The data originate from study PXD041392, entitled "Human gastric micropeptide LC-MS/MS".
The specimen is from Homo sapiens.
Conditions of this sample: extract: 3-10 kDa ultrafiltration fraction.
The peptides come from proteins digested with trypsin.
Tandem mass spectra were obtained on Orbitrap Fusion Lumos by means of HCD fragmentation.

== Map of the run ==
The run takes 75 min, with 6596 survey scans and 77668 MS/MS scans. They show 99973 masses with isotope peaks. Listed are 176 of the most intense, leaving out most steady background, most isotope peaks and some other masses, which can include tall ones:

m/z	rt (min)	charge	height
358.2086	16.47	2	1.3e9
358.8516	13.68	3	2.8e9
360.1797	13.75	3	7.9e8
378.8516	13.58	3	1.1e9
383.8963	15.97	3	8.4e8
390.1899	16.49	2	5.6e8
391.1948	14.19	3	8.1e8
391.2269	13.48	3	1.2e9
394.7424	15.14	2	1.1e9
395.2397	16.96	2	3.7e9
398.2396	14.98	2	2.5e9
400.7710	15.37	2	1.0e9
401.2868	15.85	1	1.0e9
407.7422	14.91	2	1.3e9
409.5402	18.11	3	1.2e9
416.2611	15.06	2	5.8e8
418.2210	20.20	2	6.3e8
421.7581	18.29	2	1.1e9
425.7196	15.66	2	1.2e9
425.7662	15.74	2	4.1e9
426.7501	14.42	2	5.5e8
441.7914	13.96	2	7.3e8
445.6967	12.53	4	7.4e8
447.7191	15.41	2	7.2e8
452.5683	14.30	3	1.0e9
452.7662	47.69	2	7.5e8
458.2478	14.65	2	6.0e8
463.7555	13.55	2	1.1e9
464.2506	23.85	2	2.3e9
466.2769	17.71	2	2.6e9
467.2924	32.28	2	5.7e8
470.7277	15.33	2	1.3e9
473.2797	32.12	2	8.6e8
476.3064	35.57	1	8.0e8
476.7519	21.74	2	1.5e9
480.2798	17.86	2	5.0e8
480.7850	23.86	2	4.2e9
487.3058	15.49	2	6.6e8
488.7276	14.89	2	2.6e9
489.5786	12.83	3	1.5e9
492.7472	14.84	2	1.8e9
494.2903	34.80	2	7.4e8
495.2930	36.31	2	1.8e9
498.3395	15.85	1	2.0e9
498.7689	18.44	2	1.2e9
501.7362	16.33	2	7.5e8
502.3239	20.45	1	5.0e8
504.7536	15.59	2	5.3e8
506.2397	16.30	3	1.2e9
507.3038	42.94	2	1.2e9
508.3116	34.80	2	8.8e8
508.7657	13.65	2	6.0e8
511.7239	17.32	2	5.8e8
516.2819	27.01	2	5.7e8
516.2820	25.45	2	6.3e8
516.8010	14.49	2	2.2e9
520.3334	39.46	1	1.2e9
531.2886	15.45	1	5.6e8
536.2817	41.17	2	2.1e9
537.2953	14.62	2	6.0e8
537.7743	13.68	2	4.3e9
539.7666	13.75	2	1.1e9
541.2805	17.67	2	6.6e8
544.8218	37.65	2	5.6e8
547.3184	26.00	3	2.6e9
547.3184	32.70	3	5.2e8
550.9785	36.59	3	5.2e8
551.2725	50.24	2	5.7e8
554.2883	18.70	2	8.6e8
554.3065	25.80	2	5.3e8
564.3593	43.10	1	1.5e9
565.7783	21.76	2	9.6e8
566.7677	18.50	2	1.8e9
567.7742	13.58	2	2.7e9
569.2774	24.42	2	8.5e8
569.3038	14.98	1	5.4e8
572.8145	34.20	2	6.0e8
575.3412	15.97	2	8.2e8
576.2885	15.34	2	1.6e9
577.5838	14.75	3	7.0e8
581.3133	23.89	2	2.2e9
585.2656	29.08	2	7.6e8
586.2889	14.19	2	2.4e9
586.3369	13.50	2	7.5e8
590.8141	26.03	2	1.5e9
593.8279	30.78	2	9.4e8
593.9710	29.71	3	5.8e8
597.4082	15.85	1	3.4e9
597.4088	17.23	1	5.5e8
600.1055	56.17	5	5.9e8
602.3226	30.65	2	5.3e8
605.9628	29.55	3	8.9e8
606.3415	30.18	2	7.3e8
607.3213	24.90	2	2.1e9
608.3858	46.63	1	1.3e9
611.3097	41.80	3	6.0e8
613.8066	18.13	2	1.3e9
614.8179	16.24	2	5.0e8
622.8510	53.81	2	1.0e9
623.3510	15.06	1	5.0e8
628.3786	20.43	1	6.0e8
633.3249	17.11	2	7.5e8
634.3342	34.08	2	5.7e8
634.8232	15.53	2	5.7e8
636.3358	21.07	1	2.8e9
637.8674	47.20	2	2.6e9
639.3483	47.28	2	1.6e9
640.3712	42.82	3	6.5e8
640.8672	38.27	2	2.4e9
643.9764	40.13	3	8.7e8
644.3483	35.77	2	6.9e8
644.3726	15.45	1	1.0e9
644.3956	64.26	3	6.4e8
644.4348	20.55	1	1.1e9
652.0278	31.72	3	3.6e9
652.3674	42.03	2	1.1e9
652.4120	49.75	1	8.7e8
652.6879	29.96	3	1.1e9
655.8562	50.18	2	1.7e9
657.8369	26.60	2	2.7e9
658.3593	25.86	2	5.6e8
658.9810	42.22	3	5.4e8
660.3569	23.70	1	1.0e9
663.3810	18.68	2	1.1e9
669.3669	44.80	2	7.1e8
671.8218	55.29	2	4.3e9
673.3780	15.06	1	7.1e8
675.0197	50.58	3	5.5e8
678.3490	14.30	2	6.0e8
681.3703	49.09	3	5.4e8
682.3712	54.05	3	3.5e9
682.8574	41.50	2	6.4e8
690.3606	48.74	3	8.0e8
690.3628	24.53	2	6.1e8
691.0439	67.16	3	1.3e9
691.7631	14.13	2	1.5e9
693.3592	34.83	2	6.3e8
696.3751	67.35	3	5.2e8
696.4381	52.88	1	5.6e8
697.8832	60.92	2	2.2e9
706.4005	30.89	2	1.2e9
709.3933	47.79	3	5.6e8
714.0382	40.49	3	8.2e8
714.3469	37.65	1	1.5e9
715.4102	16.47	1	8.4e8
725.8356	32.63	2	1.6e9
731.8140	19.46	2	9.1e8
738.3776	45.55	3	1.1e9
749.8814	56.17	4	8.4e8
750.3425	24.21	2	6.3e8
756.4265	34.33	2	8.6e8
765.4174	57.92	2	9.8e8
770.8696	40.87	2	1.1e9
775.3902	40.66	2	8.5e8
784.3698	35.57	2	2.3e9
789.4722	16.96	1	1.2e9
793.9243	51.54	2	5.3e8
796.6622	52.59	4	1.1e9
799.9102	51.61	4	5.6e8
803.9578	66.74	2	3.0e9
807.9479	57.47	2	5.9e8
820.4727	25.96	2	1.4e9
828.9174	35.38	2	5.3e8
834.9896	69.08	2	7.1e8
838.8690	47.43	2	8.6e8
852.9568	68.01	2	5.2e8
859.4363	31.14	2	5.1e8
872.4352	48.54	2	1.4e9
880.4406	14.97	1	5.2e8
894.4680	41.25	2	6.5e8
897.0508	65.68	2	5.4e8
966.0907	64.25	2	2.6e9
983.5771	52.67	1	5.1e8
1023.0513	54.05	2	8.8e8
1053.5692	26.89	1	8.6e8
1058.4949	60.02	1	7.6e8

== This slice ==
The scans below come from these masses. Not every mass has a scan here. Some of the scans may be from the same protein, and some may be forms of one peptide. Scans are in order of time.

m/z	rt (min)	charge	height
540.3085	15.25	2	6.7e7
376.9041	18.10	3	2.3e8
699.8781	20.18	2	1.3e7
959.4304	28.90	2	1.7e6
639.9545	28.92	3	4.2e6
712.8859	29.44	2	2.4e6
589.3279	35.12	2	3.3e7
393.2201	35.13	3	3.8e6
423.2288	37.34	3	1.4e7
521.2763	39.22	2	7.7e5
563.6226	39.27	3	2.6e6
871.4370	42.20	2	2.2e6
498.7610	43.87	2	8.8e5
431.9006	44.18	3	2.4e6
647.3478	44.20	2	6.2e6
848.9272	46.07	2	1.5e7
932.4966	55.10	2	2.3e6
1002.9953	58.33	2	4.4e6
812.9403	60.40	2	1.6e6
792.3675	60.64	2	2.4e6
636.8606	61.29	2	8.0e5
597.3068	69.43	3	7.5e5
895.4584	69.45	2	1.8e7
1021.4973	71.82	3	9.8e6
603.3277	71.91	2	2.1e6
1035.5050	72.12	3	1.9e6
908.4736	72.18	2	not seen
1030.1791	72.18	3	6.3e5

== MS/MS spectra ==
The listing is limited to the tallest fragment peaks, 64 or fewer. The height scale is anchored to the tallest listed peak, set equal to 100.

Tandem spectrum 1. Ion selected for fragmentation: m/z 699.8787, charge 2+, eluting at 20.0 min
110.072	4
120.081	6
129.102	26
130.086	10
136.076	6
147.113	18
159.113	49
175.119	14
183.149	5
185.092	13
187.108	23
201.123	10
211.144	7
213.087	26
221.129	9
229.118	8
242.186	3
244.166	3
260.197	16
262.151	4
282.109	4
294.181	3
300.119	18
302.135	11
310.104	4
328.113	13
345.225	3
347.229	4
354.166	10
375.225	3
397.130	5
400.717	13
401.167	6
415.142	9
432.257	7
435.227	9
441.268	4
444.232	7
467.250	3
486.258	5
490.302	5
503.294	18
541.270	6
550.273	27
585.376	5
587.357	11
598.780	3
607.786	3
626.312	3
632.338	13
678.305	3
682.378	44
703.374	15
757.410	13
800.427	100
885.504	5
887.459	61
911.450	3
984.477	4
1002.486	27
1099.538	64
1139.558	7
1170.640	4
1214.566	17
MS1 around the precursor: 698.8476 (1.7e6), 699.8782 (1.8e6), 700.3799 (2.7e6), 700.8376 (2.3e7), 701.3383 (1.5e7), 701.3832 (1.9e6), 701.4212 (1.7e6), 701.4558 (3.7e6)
Call: VEGDLKGPEVDIK (low) / VEGDLKGPEVDLK (low)
Labelled peaks (best match):
* 129.102 = y1-H2O
* 130.086 = y1-NH3
* 147.113 = y1
* 201.123 = a2
* 229.118 = b2
* 242.186 = y2-H2O
* 260.197 = y2
* 375.225 = y3
* 401.167 = b4
* 682.378 = y6-H2O
* 757.410 = y7
* 885.504 = y8
* 1139.558 = b11
* 1170.640 = y11

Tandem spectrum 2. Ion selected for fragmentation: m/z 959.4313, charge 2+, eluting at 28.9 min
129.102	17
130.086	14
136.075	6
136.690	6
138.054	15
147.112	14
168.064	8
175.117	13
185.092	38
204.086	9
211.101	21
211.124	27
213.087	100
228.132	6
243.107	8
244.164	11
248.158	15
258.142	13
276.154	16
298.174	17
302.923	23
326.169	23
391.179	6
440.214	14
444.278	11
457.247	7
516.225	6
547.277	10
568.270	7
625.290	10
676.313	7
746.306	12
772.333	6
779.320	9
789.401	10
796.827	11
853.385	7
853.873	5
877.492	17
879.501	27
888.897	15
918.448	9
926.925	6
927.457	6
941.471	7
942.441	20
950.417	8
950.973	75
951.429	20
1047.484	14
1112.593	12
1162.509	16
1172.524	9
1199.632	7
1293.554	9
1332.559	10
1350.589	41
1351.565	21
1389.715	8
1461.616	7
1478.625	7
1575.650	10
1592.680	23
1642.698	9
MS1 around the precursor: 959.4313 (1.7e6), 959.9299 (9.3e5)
Call: (+26)-DAINQGMDEELERDEK (high)
Labelled peaks:
* 129.102 = y1-H2O
* 130.086 = y1-NH3
* 147.112 = y1
* 185.092 = a2
* 213.087 = b2
* 228.132 = internal IN
* 243.107 = internal NQ
* 258.142 = y2-H2O
* 276.154 = y2
* 298.174 = a3
* 326.169 = b3
* 391.179 = y3
* 440.214 = b4
* 547.277 = y4
* 568.270 = b5
* 625.290 = b6
* 676.313 = y5
* 789.401 = y6
* 796.827 = y13++
* 853.385 = y14++
* 888.897 = y15++
* 918.448 = y7
* 950.417 = parent-H2O++
* 1047.484 = y8
* 1162.509 = y9
* 1293.554 = y10
* 1332.559 = y11-H2O
* 1350.589 = y11
* 1461.616 = y12-NH3
* 1478.625 = y12
* 1575.650 = y13-NH3
* 1592.680 = y13
* 1642.698 = b14

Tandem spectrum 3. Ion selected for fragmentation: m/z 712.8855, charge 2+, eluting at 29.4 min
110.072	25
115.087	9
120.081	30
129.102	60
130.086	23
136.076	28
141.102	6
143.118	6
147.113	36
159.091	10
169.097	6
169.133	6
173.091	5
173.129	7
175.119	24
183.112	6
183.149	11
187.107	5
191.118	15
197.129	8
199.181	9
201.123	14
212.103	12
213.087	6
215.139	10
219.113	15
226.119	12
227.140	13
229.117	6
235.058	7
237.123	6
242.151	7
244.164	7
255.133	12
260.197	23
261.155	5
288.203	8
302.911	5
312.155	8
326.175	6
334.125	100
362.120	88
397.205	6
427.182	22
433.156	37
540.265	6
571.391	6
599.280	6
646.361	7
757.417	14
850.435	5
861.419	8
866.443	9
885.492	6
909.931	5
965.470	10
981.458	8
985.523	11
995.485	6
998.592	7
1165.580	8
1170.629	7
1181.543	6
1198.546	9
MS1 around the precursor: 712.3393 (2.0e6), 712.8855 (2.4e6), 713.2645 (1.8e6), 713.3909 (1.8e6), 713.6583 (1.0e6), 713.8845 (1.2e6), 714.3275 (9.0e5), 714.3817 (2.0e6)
Call: (+26)-VEGDLKGPEVDIK (low) / (+26)-VEGDLKGPEVDLK (low)
Labelled peaks (best match):
* 129.102 = y1-H2O
* 130.086 = y1-NH3
* 147.113 = y1
* 227.140 = a2
* 237.123 = b2-H2O
* 255.133 = b2
* 260.197 = y2
* 312.155 = b3
* 326.175 = b6-NH3++
* 427.182 = b4
* 540.265 = b5
* 757.417 = y7
* 885.492 = y8
* 998.592 = y9
* 1165.580 = b11
* 1170.629 = y11

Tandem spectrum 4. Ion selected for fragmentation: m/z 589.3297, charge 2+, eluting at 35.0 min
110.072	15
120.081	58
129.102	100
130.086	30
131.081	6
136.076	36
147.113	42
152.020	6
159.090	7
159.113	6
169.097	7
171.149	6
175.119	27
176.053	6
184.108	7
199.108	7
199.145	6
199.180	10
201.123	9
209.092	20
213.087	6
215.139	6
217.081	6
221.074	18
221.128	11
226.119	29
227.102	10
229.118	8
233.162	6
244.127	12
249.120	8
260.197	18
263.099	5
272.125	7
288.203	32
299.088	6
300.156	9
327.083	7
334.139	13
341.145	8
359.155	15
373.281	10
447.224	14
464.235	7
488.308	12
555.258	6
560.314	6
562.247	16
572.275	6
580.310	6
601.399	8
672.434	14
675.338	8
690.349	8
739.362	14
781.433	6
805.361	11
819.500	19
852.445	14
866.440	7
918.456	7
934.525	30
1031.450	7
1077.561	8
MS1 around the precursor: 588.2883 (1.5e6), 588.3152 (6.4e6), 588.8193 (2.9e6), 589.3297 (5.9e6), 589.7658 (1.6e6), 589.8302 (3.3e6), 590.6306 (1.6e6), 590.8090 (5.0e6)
Call: DKDFAIDIIK (very high)
Labelled peaks:
* 120.081 = imm(F)
* 129.102 = y1-H2O
* 130.086 = y1-NH3
* 147.113 = y1
* 226.119 = b2-H2O
* 227.102 = b2-NH3
* 244.127 = b2
* 260.197 = y2
* 300.156 = internal AID
* 334.139 = internal DFA
* 341.145 = b3-H2O
* 359.155 = b3
* 373.281 = y3
* 447.224 = internal DFAI
* 488.308 = y4
* 580.310 = parent-H2O++
* 601.399 = y5
* 672.434 = y6
* 690.349 = b6
* 805.361 = b7
* 819.500 = y7
* 918.456 = b8
* 934.525 = y8

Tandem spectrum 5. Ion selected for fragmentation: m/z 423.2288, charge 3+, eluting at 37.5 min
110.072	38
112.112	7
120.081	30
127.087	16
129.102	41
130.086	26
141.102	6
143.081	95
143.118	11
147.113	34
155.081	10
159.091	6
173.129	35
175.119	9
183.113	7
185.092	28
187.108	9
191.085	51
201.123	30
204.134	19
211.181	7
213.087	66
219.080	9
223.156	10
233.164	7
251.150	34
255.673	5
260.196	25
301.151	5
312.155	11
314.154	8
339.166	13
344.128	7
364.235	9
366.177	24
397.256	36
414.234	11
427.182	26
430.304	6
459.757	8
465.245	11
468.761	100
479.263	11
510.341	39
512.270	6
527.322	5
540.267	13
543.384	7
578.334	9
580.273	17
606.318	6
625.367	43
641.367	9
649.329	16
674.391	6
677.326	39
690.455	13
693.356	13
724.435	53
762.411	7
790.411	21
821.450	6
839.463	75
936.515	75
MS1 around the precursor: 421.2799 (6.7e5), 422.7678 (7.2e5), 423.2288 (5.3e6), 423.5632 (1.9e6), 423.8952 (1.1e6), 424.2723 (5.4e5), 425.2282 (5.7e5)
Call: ISMPDVDLHLK (very high)
Labelled peaks:
* 110.072 = imm(H)
* 129.102 = y1-H2O
* 130.086 = y1-NH3
* 147.113 = y1
* 173.129 = a2
* 183.113 = b2-H2O
* 185.092 = internal PD-CO
* 191.085 = internal SM-CO
* 201.123 = b2
* 213.087 = internal PD
* 219.080 = internal SM
* 223.156 = internal LH-CO
* 251.150 = internal LH
* 255.673 = y4++
* 260.196 = y2
* 312.155 = internal PDV
* 314.154 = b3-H2O
* 344.128 = internal MPD
* 364.235 = internal LHL
* 366.177 = internal DLH
* 397.256 = y3
* 427.182 = internal PDVD
* 459.757 = y8-H2O++
* 465.245 = internal VDLH
* 468.761 = y8++
* 479.263 = internal DLHL
* 510.341 = y4
* 540.267 = internal PDVDL
* 625.367 = y5
* 677.326 = internal PDVDLH
* 724.435 = y6
* 821.450 = y7-H2O
* 839.463 = y7
* 936.515 = y8

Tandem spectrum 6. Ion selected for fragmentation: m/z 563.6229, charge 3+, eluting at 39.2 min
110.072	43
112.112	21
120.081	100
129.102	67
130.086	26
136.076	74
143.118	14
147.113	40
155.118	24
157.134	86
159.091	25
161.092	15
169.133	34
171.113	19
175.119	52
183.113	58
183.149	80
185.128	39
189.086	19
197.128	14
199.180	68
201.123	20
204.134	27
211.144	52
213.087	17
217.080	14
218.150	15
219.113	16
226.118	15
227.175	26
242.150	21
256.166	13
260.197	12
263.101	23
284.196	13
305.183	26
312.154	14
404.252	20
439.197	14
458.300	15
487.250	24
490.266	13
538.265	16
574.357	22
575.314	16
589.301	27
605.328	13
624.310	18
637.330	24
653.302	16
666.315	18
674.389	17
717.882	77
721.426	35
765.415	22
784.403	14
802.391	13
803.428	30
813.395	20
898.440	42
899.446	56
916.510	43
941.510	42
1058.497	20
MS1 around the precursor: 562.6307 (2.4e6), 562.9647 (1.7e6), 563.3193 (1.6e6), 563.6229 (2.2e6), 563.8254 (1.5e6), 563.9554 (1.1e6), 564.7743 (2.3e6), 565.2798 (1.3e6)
Call: (+26)-VGIDTPDIDIHGPEGK (low)
Labelled peaks:
* 110.072 = imm(H)
* 129.102 = y1-H2O
* 130.086 = y1-NH3
* 147.113 = y1
* 155.118 = a2
* 183.113 = b2
* 204.134 = y2
* 487.250 = y5
* 589.301 = y11++
* 624.310 = y6

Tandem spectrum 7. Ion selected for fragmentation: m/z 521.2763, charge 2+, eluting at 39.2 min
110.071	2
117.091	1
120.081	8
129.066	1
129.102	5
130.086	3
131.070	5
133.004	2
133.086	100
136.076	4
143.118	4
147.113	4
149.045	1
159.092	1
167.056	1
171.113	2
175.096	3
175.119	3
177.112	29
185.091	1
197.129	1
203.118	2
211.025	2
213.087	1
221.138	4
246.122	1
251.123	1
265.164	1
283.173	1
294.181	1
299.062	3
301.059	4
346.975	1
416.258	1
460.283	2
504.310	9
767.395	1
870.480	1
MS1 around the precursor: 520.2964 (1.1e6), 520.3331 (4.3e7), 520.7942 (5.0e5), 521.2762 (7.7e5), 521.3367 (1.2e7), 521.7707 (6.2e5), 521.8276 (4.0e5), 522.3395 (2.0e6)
Call: none found

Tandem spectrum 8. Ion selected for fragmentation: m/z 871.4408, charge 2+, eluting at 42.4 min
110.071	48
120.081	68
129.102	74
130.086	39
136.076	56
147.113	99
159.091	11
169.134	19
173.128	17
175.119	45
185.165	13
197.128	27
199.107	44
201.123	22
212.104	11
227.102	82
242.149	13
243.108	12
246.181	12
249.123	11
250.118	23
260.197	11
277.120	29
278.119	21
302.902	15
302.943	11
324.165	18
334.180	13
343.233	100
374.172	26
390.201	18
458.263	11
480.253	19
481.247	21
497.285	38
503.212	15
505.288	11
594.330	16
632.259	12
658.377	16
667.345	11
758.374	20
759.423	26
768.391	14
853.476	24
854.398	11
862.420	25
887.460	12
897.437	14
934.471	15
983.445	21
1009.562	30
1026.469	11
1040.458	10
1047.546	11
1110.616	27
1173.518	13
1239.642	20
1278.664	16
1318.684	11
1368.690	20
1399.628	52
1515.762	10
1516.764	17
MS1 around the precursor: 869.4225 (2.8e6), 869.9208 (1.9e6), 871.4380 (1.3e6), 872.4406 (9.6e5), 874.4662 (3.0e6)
Call: (+26)-EAFEETHLTSLDPVK (high)
Labelled peaks:
* 110.071 = imm(H)
* 120.081 = imm(F)
* 129.102 = y1-H2O
* 130.086 = y1-NH3
* 147.113 = y1
* 169.134 = internal PV-CO
* 173.128 = internal SL-CO
* 197.128 = internal PV
* 199.107 = a2
* 201.123 = internal SL
* 227.102 = b2
* 246.181 = y2
* 249.123 = internal FE-CO
* 277.120 = internal FE
* 343.233 = y3
* 374.172 = b3
* 458.263 = y4
* 503.212 = b4
* 505.288 = y9++
* 632.259 = b5
* 658.377 = y6
* 758.374 = y13++
* 759.423 = y7
* 862.420 = parent-H2O++
* 983.445 = b8
* 1009.562 = y9
* 1110.616 = y10
* 1239.642 = y11
* 1368.690 = y12
* 1399.628 = b12
* 1515.762 = y13
* 1516.764 = y13 13C

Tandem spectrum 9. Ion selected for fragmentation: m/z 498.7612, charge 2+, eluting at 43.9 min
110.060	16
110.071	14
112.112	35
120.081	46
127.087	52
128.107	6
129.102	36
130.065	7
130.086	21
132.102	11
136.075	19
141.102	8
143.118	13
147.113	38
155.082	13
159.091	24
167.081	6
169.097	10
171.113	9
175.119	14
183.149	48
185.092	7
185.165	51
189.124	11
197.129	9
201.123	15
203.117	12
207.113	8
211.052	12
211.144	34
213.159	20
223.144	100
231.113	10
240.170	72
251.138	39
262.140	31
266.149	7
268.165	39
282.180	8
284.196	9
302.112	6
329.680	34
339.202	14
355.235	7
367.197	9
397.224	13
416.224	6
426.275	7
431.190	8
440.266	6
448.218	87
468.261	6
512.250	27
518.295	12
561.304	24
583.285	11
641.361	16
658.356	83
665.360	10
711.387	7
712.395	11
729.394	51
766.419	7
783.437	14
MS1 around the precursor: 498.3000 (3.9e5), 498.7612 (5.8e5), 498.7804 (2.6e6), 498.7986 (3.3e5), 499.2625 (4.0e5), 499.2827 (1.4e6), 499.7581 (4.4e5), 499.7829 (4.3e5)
Call: (+26)-FGTFGGLGSK (very low)
Labelled peaks:
* 120.081 = imm(F)
* 129.102 = y1-H2O
* 130.086 = y1-NH3
* 147.113 = y1
* 203.117 = a2
* 231.113 = b2
* 251.138 = y6-NH3++
* 518.295 = y6
* 665.360 = y7

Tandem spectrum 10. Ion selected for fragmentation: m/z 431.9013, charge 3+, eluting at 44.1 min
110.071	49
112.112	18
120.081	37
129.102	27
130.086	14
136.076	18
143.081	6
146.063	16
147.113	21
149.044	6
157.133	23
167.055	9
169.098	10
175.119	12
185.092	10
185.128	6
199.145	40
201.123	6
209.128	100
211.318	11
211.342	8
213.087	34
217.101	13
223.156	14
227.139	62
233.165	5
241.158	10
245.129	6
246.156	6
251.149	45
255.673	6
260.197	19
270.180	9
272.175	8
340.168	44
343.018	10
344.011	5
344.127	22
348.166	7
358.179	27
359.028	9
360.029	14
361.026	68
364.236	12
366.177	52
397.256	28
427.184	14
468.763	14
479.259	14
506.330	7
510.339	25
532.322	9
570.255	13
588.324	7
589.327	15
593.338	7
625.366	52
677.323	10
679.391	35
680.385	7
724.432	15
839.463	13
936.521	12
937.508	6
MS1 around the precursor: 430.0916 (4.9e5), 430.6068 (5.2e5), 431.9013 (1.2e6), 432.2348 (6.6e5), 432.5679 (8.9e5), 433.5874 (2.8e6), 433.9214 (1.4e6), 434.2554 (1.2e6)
Compared with scan 5, the neutral mass is about 26.02 Da heavier. Recurring here: that scan's y3, y4, y4++, y5, y6, y7, y8 and y8++. Moved by the same mass: scan 5's b2 to 227.139.
Call: (+26)-ISMPDVDLHLK (high)
Labelled peaks:
* 110.071 = imm(H)
* 112.112 = a1
* 129.102 = y1-H2O
* 130.086 = y1-NH3
* 147.113 = y1
* 185.092 = internal PD-CO
* 199.145 = a2
* 209.128 = b2-H2O
* 213.087 = internal PD
* 223.156 = internal LH-CO
* 227.139 = b2
* 251.149 = internal LH
* 255.673 = y4++
* 260.197 = y2
* 340.168 = b3-H2O
* 344.127 = internal MPD
* 358.179 = b3
* 364.236 = internal LHL
* 366.177 = internal DLH
* 397.256 = y3
* 427.184 = internal PDVD
* 468.763 = y8++
* 479.259 = internal DLHL
* 510.339 = y4
* 570.255 = b5
* 625.366 = y5
* 677.323 = internal PDVDLH
* 724.432 = y6
* 839.463 = y7
* 936.521 = y8

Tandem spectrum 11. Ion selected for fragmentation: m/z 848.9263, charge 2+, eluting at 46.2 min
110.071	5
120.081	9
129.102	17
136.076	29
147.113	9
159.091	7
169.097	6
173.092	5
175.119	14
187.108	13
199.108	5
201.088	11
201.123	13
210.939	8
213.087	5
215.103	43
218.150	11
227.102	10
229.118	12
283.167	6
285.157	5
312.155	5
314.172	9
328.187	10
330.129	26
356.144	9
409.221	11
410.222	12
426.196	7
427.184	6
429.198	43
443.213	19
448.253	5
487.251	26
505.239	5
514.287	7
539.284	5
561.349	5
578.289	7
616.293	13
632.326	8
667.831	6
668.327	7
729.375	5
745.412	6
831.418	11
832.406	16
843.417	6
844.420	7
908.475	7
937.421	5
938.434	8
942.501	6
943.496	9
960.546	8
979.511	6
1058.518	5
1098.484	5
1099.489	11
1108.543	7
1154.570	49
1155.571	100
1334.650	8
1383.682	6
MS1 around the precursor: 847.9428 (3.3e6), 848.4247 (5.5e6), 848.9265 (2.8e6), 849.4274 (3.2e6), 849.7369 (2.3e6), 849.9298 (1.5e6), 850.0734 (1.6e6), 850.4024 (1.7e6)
Call: VDVDIPDVNIEGPDAK at M+1 (low) / VDIDVPDVNIEGPDAK at M+1 (very low)
Labelled peaks (best match):
* 129.102 = y1-H2O
* 147.113 = y1
* 187.108 = a2
* 201.123 = y2-NH3
* 215.103 = b2
* 218.150 = y2
* 312.155 = internal PDV
* 314.172 = b3
* 328.187 = internal VDI
* 330.129 = internal DVD
* 426.196 = internal PDVN
* 429.198 = b4
* 443.213 = internal DVDI
* 487.251 = y5
* 539.284 = internal PDVNI
* 616.293 = y6
* 668.327 = internal PDVNIE
* 729.375 = y7
* 843.417 = y8
* 844.420 = y8 13C
* 1154.570 = y11
* 1155.571 = y11 13C

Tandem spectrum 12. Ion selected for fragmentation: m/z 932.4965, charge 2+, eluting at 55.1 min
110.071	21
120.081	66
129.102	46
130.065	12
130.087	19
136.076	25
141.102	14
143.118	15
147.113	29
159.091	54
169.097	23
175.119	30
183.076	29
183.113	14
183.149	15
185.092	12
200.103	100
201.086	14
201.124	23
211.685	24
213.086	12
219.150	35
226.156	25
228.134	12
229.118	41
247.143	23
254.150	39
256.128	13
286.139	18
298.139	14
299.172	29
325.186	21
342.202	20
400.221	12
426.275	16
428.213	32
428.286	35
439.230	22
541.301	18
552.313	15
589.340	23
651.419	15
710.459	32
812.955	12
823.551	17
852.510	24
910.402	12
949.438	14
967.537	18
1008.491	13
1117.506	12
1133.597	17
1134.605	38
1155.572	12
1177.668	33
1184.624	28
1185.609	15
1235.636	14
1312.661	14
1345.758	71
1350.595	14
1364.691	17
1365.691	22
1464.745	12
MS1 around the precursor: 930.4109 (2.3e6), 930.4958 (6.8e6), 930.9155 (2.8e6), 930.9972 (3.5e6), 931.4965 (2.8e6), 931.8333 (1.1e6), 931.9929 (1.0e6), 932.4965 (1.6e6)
Call: (+26)-VQANLGAPDINIEGLDAK (low)
Labelled peaks:
* 129.102 = y1-H2O
* 130.087 = y1-NH3
* 147.113 = y1
* 201.124 = y2-NH3
* 226.156 = a2
* 254.150 = b2
* 325.186 = b3
* 439.230 = b4
* 552.313 = b5
* 1184.624 = y11
* 1312.661 = y13

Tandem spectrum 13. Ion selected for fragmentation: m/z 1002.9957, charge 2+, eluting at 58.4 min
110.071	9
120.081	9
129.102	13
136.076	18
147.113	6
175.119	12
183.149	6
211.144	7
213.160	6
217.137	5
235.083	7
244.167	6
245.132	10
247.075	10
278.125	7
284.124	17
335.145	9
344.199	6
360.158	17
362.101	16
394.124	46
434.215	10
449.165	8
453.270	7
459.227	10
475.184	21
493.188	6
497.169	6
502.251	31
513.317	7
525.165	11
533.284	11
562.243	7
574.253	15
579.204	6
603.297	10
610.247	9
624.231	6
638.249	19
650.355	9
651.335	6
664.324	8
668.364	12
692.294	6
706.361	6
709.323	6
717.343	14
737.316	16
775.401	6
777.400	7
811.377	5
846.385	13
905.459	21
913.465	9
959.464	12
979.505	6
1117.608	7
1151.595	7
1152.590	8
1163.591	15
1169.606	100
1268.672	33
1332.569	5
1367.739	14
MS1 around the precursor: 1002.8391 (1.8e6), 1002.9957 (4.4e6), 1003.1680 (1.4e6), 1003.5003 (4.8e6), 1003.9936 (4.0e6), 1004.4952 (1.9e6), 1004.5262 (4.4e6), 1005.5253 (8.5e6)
Call: YDDMLVVPIIENTPEEK (very high)
Labelled peaks:
* 129.102 = y1-H2O
* 136.076 = imm(Y)
* 147.113 = y1
* 183.149 = internal PI-CO
* 211.144 = internal PI
* 213.160 = internal LV
* 217.137 = internal ML-CO
* 245.132 = internal ML
* 247.075 = internal DM
* 344.199 = internal MLV
* 360.158 = internal DML
* 362.101 = internal DDM
* 394.124 = b3
* 453.270 = internal PIIE
* 459.227 = internal DMLV
* 475.184 = internal DDML
* 497.169 = a4
* 502.251 = y4
* 525.165 = b4
* 603.297 = y5
* 638.249 = b5
* 668.364 = internal PIIENT
* 709.323 = a6
* 717.343 = y6
* 737.316 = b6
* 846.385 = y7
* 959.464 = y8
* 1151.595 = y10-H2O
* 1152.590 = y10-H2O 13C
* 1169.606 = y10
* 1268.672 = y11
* 1367.739 = y12

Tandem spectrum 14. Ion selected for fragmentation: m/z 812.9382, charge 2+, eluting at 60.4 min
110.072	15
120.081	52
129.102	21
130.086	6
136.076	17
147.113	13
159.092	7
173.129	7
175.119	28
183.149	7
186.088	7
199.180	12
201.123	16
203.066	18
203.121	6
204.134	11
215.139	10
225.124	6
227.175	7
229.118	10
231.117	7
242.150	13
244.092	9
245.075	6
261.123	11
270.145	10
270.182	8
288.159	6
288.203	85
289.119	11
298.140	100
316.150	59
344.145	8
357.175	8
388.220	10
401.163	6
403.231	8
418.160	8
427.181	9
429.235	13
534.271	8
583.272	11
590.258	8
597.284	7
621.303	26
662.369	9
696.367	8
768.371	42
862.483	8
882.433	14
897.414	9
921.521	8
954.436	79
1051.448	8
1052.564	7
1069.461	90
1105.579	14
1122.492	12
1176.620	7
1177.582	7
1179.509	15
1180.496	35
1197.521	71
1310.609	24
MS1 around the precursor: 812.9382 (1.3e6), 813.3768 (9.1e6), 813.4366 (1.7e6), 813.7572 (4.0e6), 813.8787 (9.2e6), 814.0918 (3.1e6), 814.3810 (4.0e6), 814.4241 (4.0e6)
Call: no peptide assigned

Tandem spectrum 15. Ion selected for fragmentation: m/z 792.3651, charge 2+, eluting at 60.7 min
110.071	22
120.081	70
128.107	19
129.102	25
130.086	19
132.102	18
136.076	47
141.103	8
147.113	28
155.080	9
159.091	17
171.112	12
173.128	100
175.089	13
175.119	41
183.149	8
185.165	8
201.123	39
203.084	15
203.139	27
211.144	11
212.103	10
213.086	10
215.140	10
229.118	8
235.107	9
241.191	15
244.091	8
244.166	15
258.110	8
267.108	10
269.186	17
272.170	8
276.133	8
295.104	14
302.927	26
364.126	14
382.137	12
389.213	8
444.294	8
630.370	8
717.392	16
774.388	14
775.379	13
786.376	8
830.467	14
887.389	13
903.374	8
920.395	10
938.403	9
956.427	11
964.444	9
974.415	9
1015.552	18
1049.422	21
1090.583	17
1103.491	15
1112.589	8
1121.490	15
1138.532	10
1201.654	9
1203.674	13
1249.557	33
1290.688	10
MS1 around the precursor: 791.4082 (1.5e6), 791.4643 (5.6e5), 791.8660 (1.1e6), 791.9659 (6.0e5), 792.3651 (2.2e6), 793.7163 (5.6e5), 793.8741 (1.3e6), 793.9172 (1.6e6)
Call: not identified

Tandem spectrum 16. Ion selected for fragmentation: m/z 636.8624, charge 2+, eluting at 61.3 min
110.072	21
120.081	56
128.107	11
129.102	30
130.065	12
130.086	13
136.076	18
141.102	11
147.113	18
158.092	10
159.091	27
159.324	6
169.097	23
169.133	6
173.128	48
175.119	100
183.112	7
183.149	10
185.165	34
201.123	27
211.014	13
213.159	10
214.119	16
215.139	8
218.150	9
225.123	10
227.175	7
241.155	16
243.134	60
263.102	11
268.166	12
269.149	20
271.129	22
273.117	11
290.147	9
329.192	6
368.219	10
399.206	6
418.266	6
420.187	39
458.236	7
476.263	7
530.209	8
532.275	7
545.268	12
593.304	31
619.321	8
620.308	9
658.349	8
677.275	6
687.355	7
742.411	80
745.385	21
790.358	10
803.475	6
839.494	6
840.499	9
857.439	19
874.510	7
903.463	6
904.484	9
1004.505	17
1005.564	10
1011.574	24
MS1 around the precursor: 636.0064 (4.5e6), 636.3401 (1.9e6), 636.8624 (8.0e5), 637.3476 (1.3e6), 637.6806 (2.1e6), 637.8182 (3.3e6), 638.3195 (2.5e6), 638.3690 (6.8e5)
Call: (+26)-AAVMATLLFPGR (high)
Labelled peaks:
* 120.081 = imm(F)
* 141.102 = a2
* 158.092 = y1-NH3
* 169.097 = b2
* 175.119 = y1
* 268.166 = b3
* 329.192 = y3
* 399.206 = b4
* 476.263 = y4
* 803.475 = y7
* 874.510 = y8
* 1005.564 = y9

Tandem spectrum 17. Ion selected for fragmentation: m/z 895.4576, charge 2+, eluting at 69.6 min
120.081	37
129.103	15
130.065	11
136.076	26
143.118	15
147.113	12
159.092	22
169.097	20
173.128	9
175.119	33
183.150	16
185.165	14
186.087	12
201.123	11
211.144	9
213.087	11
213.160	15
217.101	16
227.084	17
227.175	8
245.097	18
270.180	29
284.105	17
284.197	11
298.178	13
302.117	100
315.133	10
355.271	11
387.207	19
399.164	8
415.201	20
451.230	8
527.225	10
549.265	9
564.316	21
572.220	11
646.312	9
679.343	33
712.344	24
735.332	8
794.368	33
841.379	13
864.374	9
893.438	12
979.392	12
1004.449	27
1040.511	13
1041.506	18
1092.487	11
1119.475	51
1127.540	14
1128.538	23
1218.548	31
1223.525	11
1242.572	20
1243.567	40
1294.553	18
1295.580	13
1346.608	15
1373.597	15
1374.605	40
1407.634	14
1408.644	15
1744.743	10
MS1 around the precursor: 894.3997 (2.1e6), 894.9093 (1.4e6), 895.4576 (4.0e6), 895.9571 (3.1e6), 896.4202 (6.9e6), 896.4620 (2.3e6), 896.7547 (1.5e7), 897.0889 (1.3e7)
Call: VLGILAMIDEGETDWK (very high)
Labelled peaks:
* 129.103 = y1-H2O
* 147.113 = y1
* 159.092 = imm(W)
* 185.165 = a2
* 213.160 = b2
* 270.180 = b3
* 549.265 = y4
* 735.332 = y6
* 864.374 = y7
* 979.392 = y8
* 1092.487 = y9
* 1223.525 = y10
* 1294.553 = y11
* 1407.634 = y12
* 1408.644 = y12 13C
Another precursor seems to contribute: GQELAFPLSPDWQVDYESYTWR [z=3] - y1 175.119, b2 186.087, y5 712.344, y6 841.379, y7 1004.449, y8 1119.475, y9 1218.548, y10 1346.608

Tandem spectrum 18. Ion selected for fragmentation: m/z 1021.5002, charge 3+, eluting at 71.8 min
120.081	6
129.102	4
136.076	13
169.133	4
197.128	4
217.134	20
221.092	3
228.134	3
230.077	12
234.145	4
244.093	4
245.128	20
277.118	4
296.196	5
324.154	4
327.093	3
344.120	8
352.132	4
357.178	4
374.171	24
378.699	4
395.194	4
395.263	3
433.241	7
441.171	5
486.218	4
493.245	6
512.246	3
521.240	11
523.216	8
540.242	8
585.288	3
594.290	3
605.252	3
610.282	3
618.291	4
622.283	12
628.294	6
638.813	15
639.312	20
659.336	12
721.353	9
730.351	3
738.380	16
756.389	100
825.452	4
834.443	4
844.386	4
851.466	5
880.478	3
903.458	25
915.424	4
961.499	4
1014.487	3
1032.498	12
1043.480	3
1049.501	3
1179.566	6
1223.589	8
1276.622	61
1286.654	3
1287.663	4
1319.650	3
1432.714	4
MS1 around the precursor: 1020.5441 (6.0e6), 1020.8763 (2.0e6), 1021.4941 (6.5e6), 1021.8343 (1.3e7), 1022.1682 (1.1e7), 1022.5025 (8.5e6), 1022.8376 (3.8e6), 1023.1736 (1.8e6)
Call: DNNPVVVLENELMYGVPFEFPPEAQSK (very high)
Labelled peaks:
* 120.081 = imm(F)
* 129.102 = y1-H2O
* 136.076 = imm(Y)
* 169.133 = internal PV-CO
* 197.128 = internal PV
* 217.134 = internal PF-CO
* 221.092 = internal YG
* 230.077 = b2
* 234.145 = y2
* 244.093 = internal EN
* 245.128 = internal PF
* 277.118 = internal FE
* 296.196 = internal PVV
* 324.154 = internal PPE
* 327.093 = b3-NH3
* 344.120 = b3
* 352.132 = internal MYG
* 357.178 = internal LEN
* 374.171 = internal ELM
* 378.699 = y7++
* 395.194 = internal PPEA
* 395.263 = internal PVVV
* 433.241 = y4
* 441.171 = b4
* 486.218 = internal LENE
* 512.246 = a5
* 521.240 = internal PFEF
* 523.216 = b5-NH3
* 540.242 = b5
* 610.282 = internal PPEAQS
* 618.291 = internal PFEFP
* 622.283 = b6-NH3
* 638.813 = y11++
* 639.312 = b6
* 659.336 = y6
* 721.353 = b7-NH3
* 738.380 = b7
* 756.389 = y7
* 834.443 = b8-NH3
* 851.466 = b8
* 903.458 = y8
* 1014.487 = y9-H2O
* 1032.498 = y9
* 1179.566 = y10
* 1223.589 = b11
* 1276.622 = y11
* 1319.650 = b12-NH3
* 1432.714 = y13

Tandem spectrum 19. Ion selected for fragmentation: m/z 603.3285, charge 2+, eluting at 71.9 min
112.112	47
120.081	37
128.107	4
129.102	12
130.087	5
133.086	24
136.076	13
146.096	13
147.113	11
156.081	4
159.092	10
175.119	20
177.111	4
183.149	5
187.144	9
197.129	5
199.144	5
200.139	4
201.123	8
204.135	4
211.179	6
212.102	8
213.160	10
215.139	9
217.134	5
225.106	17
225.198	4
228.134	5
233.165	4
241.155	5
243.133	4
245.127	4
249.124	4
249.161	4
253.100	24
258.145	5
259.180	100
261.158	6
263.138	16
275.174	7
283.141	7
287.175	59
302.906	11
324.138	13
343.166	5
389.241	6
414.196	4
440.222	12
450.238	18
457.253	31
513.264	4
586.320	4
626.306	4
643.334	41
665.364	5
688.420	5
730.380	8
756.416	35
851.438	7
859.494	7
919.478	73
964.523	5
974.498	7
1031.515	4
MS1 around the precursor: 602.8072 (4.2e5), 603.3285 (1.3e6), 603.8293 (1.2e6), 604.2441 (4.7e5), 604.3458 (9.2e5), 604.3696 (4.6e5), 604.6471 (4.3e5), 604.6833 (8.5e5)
Call: (+26)-FLYIWPNAR (moderate)
Labelled peaks:
* 120.081 = imm(F)
* 136.076 = imm(Y)
* 146.096 = a1
* 159.092 = imm(W)
* 175.119 = y1
* 212.102 = internal PN
* 259.180 = a2
* 283.141 = internal PNA
* 287.175 = b2
* 440.222 = y4-NH3
* 450.238 = b3
* 457.253 = y4
* 626.306 = y5-NH3
* 643.334 = y5
* 756.416 = y6
* 919.478 = y7

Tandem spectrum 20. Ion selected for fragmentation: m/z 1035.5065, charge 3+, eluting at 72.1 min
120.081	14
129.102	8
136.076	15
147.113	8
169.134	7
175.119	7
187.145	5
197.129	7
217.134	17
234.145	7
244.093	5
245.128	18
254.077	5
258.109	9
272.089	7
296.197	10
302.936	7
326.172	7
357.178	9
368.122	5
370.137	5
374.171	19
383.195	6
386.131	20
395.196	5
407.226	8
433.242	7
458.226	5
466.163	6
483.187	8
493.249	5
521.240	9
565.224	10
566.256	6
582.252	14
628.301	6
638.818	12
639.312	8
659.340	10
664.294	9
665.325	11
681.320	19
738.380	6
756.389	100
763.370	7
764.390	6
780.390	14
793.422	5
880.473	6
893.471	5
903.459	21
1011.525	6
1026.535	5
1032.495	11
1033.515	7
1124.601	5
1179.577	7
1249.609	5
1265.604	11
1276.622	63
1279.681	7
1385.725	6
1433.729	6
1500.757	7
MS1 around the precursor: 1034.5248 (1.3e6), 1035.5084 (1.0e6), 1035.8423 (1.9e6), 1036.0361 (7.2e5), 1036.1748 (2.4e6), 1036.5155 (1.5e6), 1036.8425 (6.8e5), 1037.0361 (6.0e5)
Compared with scan 18, the neutral mass is about 42.02 Da heavier. The peaks in common include that scan's y4, y6, y7, y8, y9, y10, y11 and y11++. Shifted by that mass: that scan's b2 to 272.089, b3 to 386.131, b4 to 483.187, b5 to 582.252, b6 to 681.320.
Call: (ac)-DNNPVVVLENELMYGVPFEFPPEAQSK (moderate)
Labelled peaks:
* 120.081 = imm(F)
* 129.102 = y1-H2O
* 136.076 = imm(Y)
* 147.113 = y1
* 169.134 = internal PV-CO
* 197.129 = internal PV
* 217.134 = internal PF-CO
* 234.145 = y2
* 244.093 = a2
* 245.128 = internal PF
* 254.077 = b2-H2O
* 272.089 = b2
* 296.197 = internal PVV
* 357.178 = internal LEN
* 368.122 = b3-H2O
* 374.171 = internal PFE
* 386.131 = b3
* 395.196 = internal PPEA
* 433.242 = y4
* 466.163 = b4-NH3
* 483.187 = b4
* 521.240 = internal PFEF
* 565.224 = b5-NH3
* 582.252 = b5
* 638.818 = y11++
* 659.340 = y6
* 664.294 = b6-NH3
* 681.320 = b6
* 738.380 = y7-H2O
* 756.389 = y7
* 763.370 = b7-NH3
* 780.390 = b7
* 893.471 = b8
* 903.459 = y8
* 1032.495 = y9
* 1179.577 = y10
* 1265.604 = b11
* 1276.622 = y11

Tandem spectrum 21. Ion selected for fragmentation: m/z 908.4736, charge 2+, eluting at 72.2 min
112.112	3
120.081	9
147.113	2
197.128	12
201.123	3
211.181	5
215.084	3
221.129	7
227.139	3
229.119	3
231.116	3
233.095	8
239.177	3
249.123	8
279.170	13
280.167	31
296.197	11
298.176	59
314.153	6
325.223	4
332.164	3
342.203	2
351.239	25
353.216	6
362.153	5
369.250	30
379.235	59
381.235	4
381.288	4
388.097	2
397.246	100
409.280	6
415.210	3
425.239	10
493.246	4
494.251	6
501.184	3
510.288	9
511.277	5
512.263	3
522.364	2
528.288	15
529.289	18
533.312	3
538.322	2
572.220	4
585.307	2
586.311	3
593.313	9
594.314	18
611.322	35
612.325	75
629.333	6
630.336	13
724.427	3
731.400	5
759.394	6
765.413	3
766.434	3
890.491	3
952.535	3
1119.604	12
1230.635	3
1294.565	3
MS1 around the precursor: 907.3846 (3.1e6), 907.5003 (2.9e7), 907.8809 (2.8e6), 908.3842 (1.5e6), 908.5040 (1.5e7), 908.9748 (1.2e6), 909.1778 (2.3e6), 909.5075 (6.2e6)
Call: none found

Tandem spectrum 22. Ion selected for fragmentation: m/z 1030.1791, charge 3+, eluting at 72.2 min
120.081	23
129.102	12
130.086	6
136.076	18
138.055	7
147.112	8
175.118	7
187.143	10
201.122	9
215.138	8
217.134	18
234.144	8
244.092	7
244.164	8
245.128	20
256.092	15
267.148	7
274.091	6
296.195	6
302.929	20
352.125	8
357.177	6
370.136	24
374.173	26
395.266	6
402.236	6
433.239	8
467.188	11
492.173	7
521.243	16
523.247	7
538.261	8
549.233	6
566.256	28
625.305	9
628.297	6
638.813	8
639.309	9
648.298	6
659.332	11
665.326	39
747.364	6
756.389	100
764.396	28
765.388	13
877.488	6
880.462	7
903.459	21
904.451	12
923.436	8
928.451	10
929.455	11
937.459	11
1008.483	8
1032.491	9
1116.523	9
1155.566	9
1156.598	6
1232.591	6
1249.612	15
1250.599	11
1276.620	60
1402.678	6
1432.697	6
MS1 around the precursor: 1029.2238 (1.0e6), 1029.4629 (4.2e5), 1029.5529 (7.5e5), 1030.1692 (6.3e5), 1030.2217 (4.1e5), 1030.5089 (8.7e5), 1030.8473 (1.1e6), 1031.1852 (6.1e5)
Relative to scan 18, this peptide measures about 26.04 Da heavier. Recurring here: that scan's y4, y6, y7, y8, y9, y11, y11++ and y13. Moved by the same mass: scan 18's b8 to 877.488, b11 to 1249.612.
Call: (+26)-DNNPVVVLENELMYGVPFEFPPEAQSK (moderate)
Labelled peaks:
* 120.081 = imm(F)
* 129.102 = y1-H2O
* 130.086 = y1-NH3
* 136.076 = imm(Y)
* 147.112 = y1
* 217.134 = internal PF-CO
* 234.144 = y2
* 244.092 = internal EN
* 245.128 = internal PF
* 256.092 = b2
* 296.195 = internal PVV
* 352.125 = b3-H2O
* 357.177 = internal LEN
* 370.136 = b3
* 374.173 = internal ELM
* 395.266 = internal PVVV
* 433.239 = y4
* 467.188 = b4
* 523.247 = internal PPEAQ
* 538.261 = a5
* 549.233 = b5-NH3
* 566.256 = b5
* 638.813 = y11++
* 639.309 = y11++ 13C
* 648.298 = b6-NH3
* 659.332 = y6
* 665.326 = b6
* 747.364 = b7-NH3
* 756.389 = y7
* 764.396 = b7
* 877.488 = b8
* 903.459 = y8
* 1032.491 = y9
* 1232.591 = b11-NH3
* 1249.612 = b11
* 1276.620 = y11
* 1432.697 = y13

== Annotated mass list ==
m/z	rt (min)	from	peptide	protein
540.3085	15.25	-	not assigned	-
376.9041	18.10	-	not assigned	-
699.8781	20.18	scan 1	VEGDLKGPEVDIK (I or L uncertain)	AHNAK
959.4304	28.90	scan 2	(+26)-DAINQGMDEELERDEK	PDHB
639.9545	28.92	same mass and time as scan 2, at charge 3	(+26)-DAINQGMDEELERDEK	PDHB
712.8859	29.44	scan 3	(+26)-VEGDLKGPEVDIK (I or L uncertain)	AHNAK
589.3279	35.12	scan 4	DKDFAIDIIK	PPA1
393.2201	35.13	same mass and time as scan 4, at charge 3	DKDFAIDIIK	PPA1
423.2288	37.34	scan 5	ISMPDVDLHLK	AHNAK
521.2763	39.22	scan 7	not assigned	-
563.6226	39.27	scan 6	(+26)-VGIDTPDIDIHGPEGK (only a guess)	AHNAK, if the peptide is right
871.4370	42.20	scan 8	(+26)-EAFEETHLTSLDPVK	PNPO
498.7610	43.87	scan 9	(+26)-FGTFGGLGSK (only a guess)	AHNAK, if the peptide is right
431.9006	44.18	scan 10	(+26)-ISMPDVDLHLK	AHNAK
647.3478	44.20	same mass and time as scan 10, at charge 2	(+26)-ISMPDVDLHLK	AHNAK
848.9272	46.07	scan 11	VDVDIPDVNIEGPDAK at M+1 (uncertain)	-
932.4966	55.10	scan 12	(+26)-VQANLGAPDINIEGLDAK (only a guess)	AHNAK, if the peptide is right
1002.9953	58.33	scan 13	YDDMLVVPIIENTPEEK	APIP
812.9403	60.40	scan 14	not assigned	-
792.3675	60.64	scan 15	not assigned	-
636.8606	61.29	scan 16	(+26)-AAVMATLLFPGR	APIP
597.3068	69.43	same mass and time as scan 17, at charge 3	VLGILAMIDEGETDWK	PPA1
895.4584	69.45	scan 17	VLGILAMIDEGETDWK	PPA1
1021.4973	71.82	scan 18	DNNPVVVLENELMYGVPFEFPPEAQSK	PDHB
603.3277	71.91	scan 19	(+26)-FLYIWPNAR (uncertain)	MCCC2, if the peptide is right
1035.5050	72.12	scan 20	(ac)-DNNPVVVLENELMYGVPFEFPPEAQSK (uncertain)	PDHB, if the peptide is right
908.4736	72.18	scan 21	not assigned	-
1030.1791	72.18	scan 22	(+26)-DNNPVVVLENELMYGVPFEFPPEAQSK (uncertain)	PDHB, if the peptide is right

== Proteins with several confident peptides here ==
- Scans 1, 3, 5 and 10: 2 peptides of Neuroblast differentiation-associated protein AHNAK (AHNAK, Q09666). These scans cover residues 818-828 and 2604-2616 of its 5890 residues. Scans 6, 9 and 12 may belong here too.
- Scans 2 and 18: 2 peptides of Pyruvate dehydrogenase E1 component subunit beta, mitochondrial (PDHB, P11177). These scans cover residues 37-52 and 193-219 of its 359 residues. Scans 20 and 22 may belong here too.
- Scans 4 and 17: 2 peptides of Inorganic pyrophosphatase (PPA1, Q15181). These scans cover residues 140-155 and 212-221 of its 289 residues.
- Scans 13 and 16: 2 peptides of Methylthioribulose-1-phosphate dehydratase (APIP, Q96GX9). These scans cover residues 120-131 and 155-171 of its 242 residues.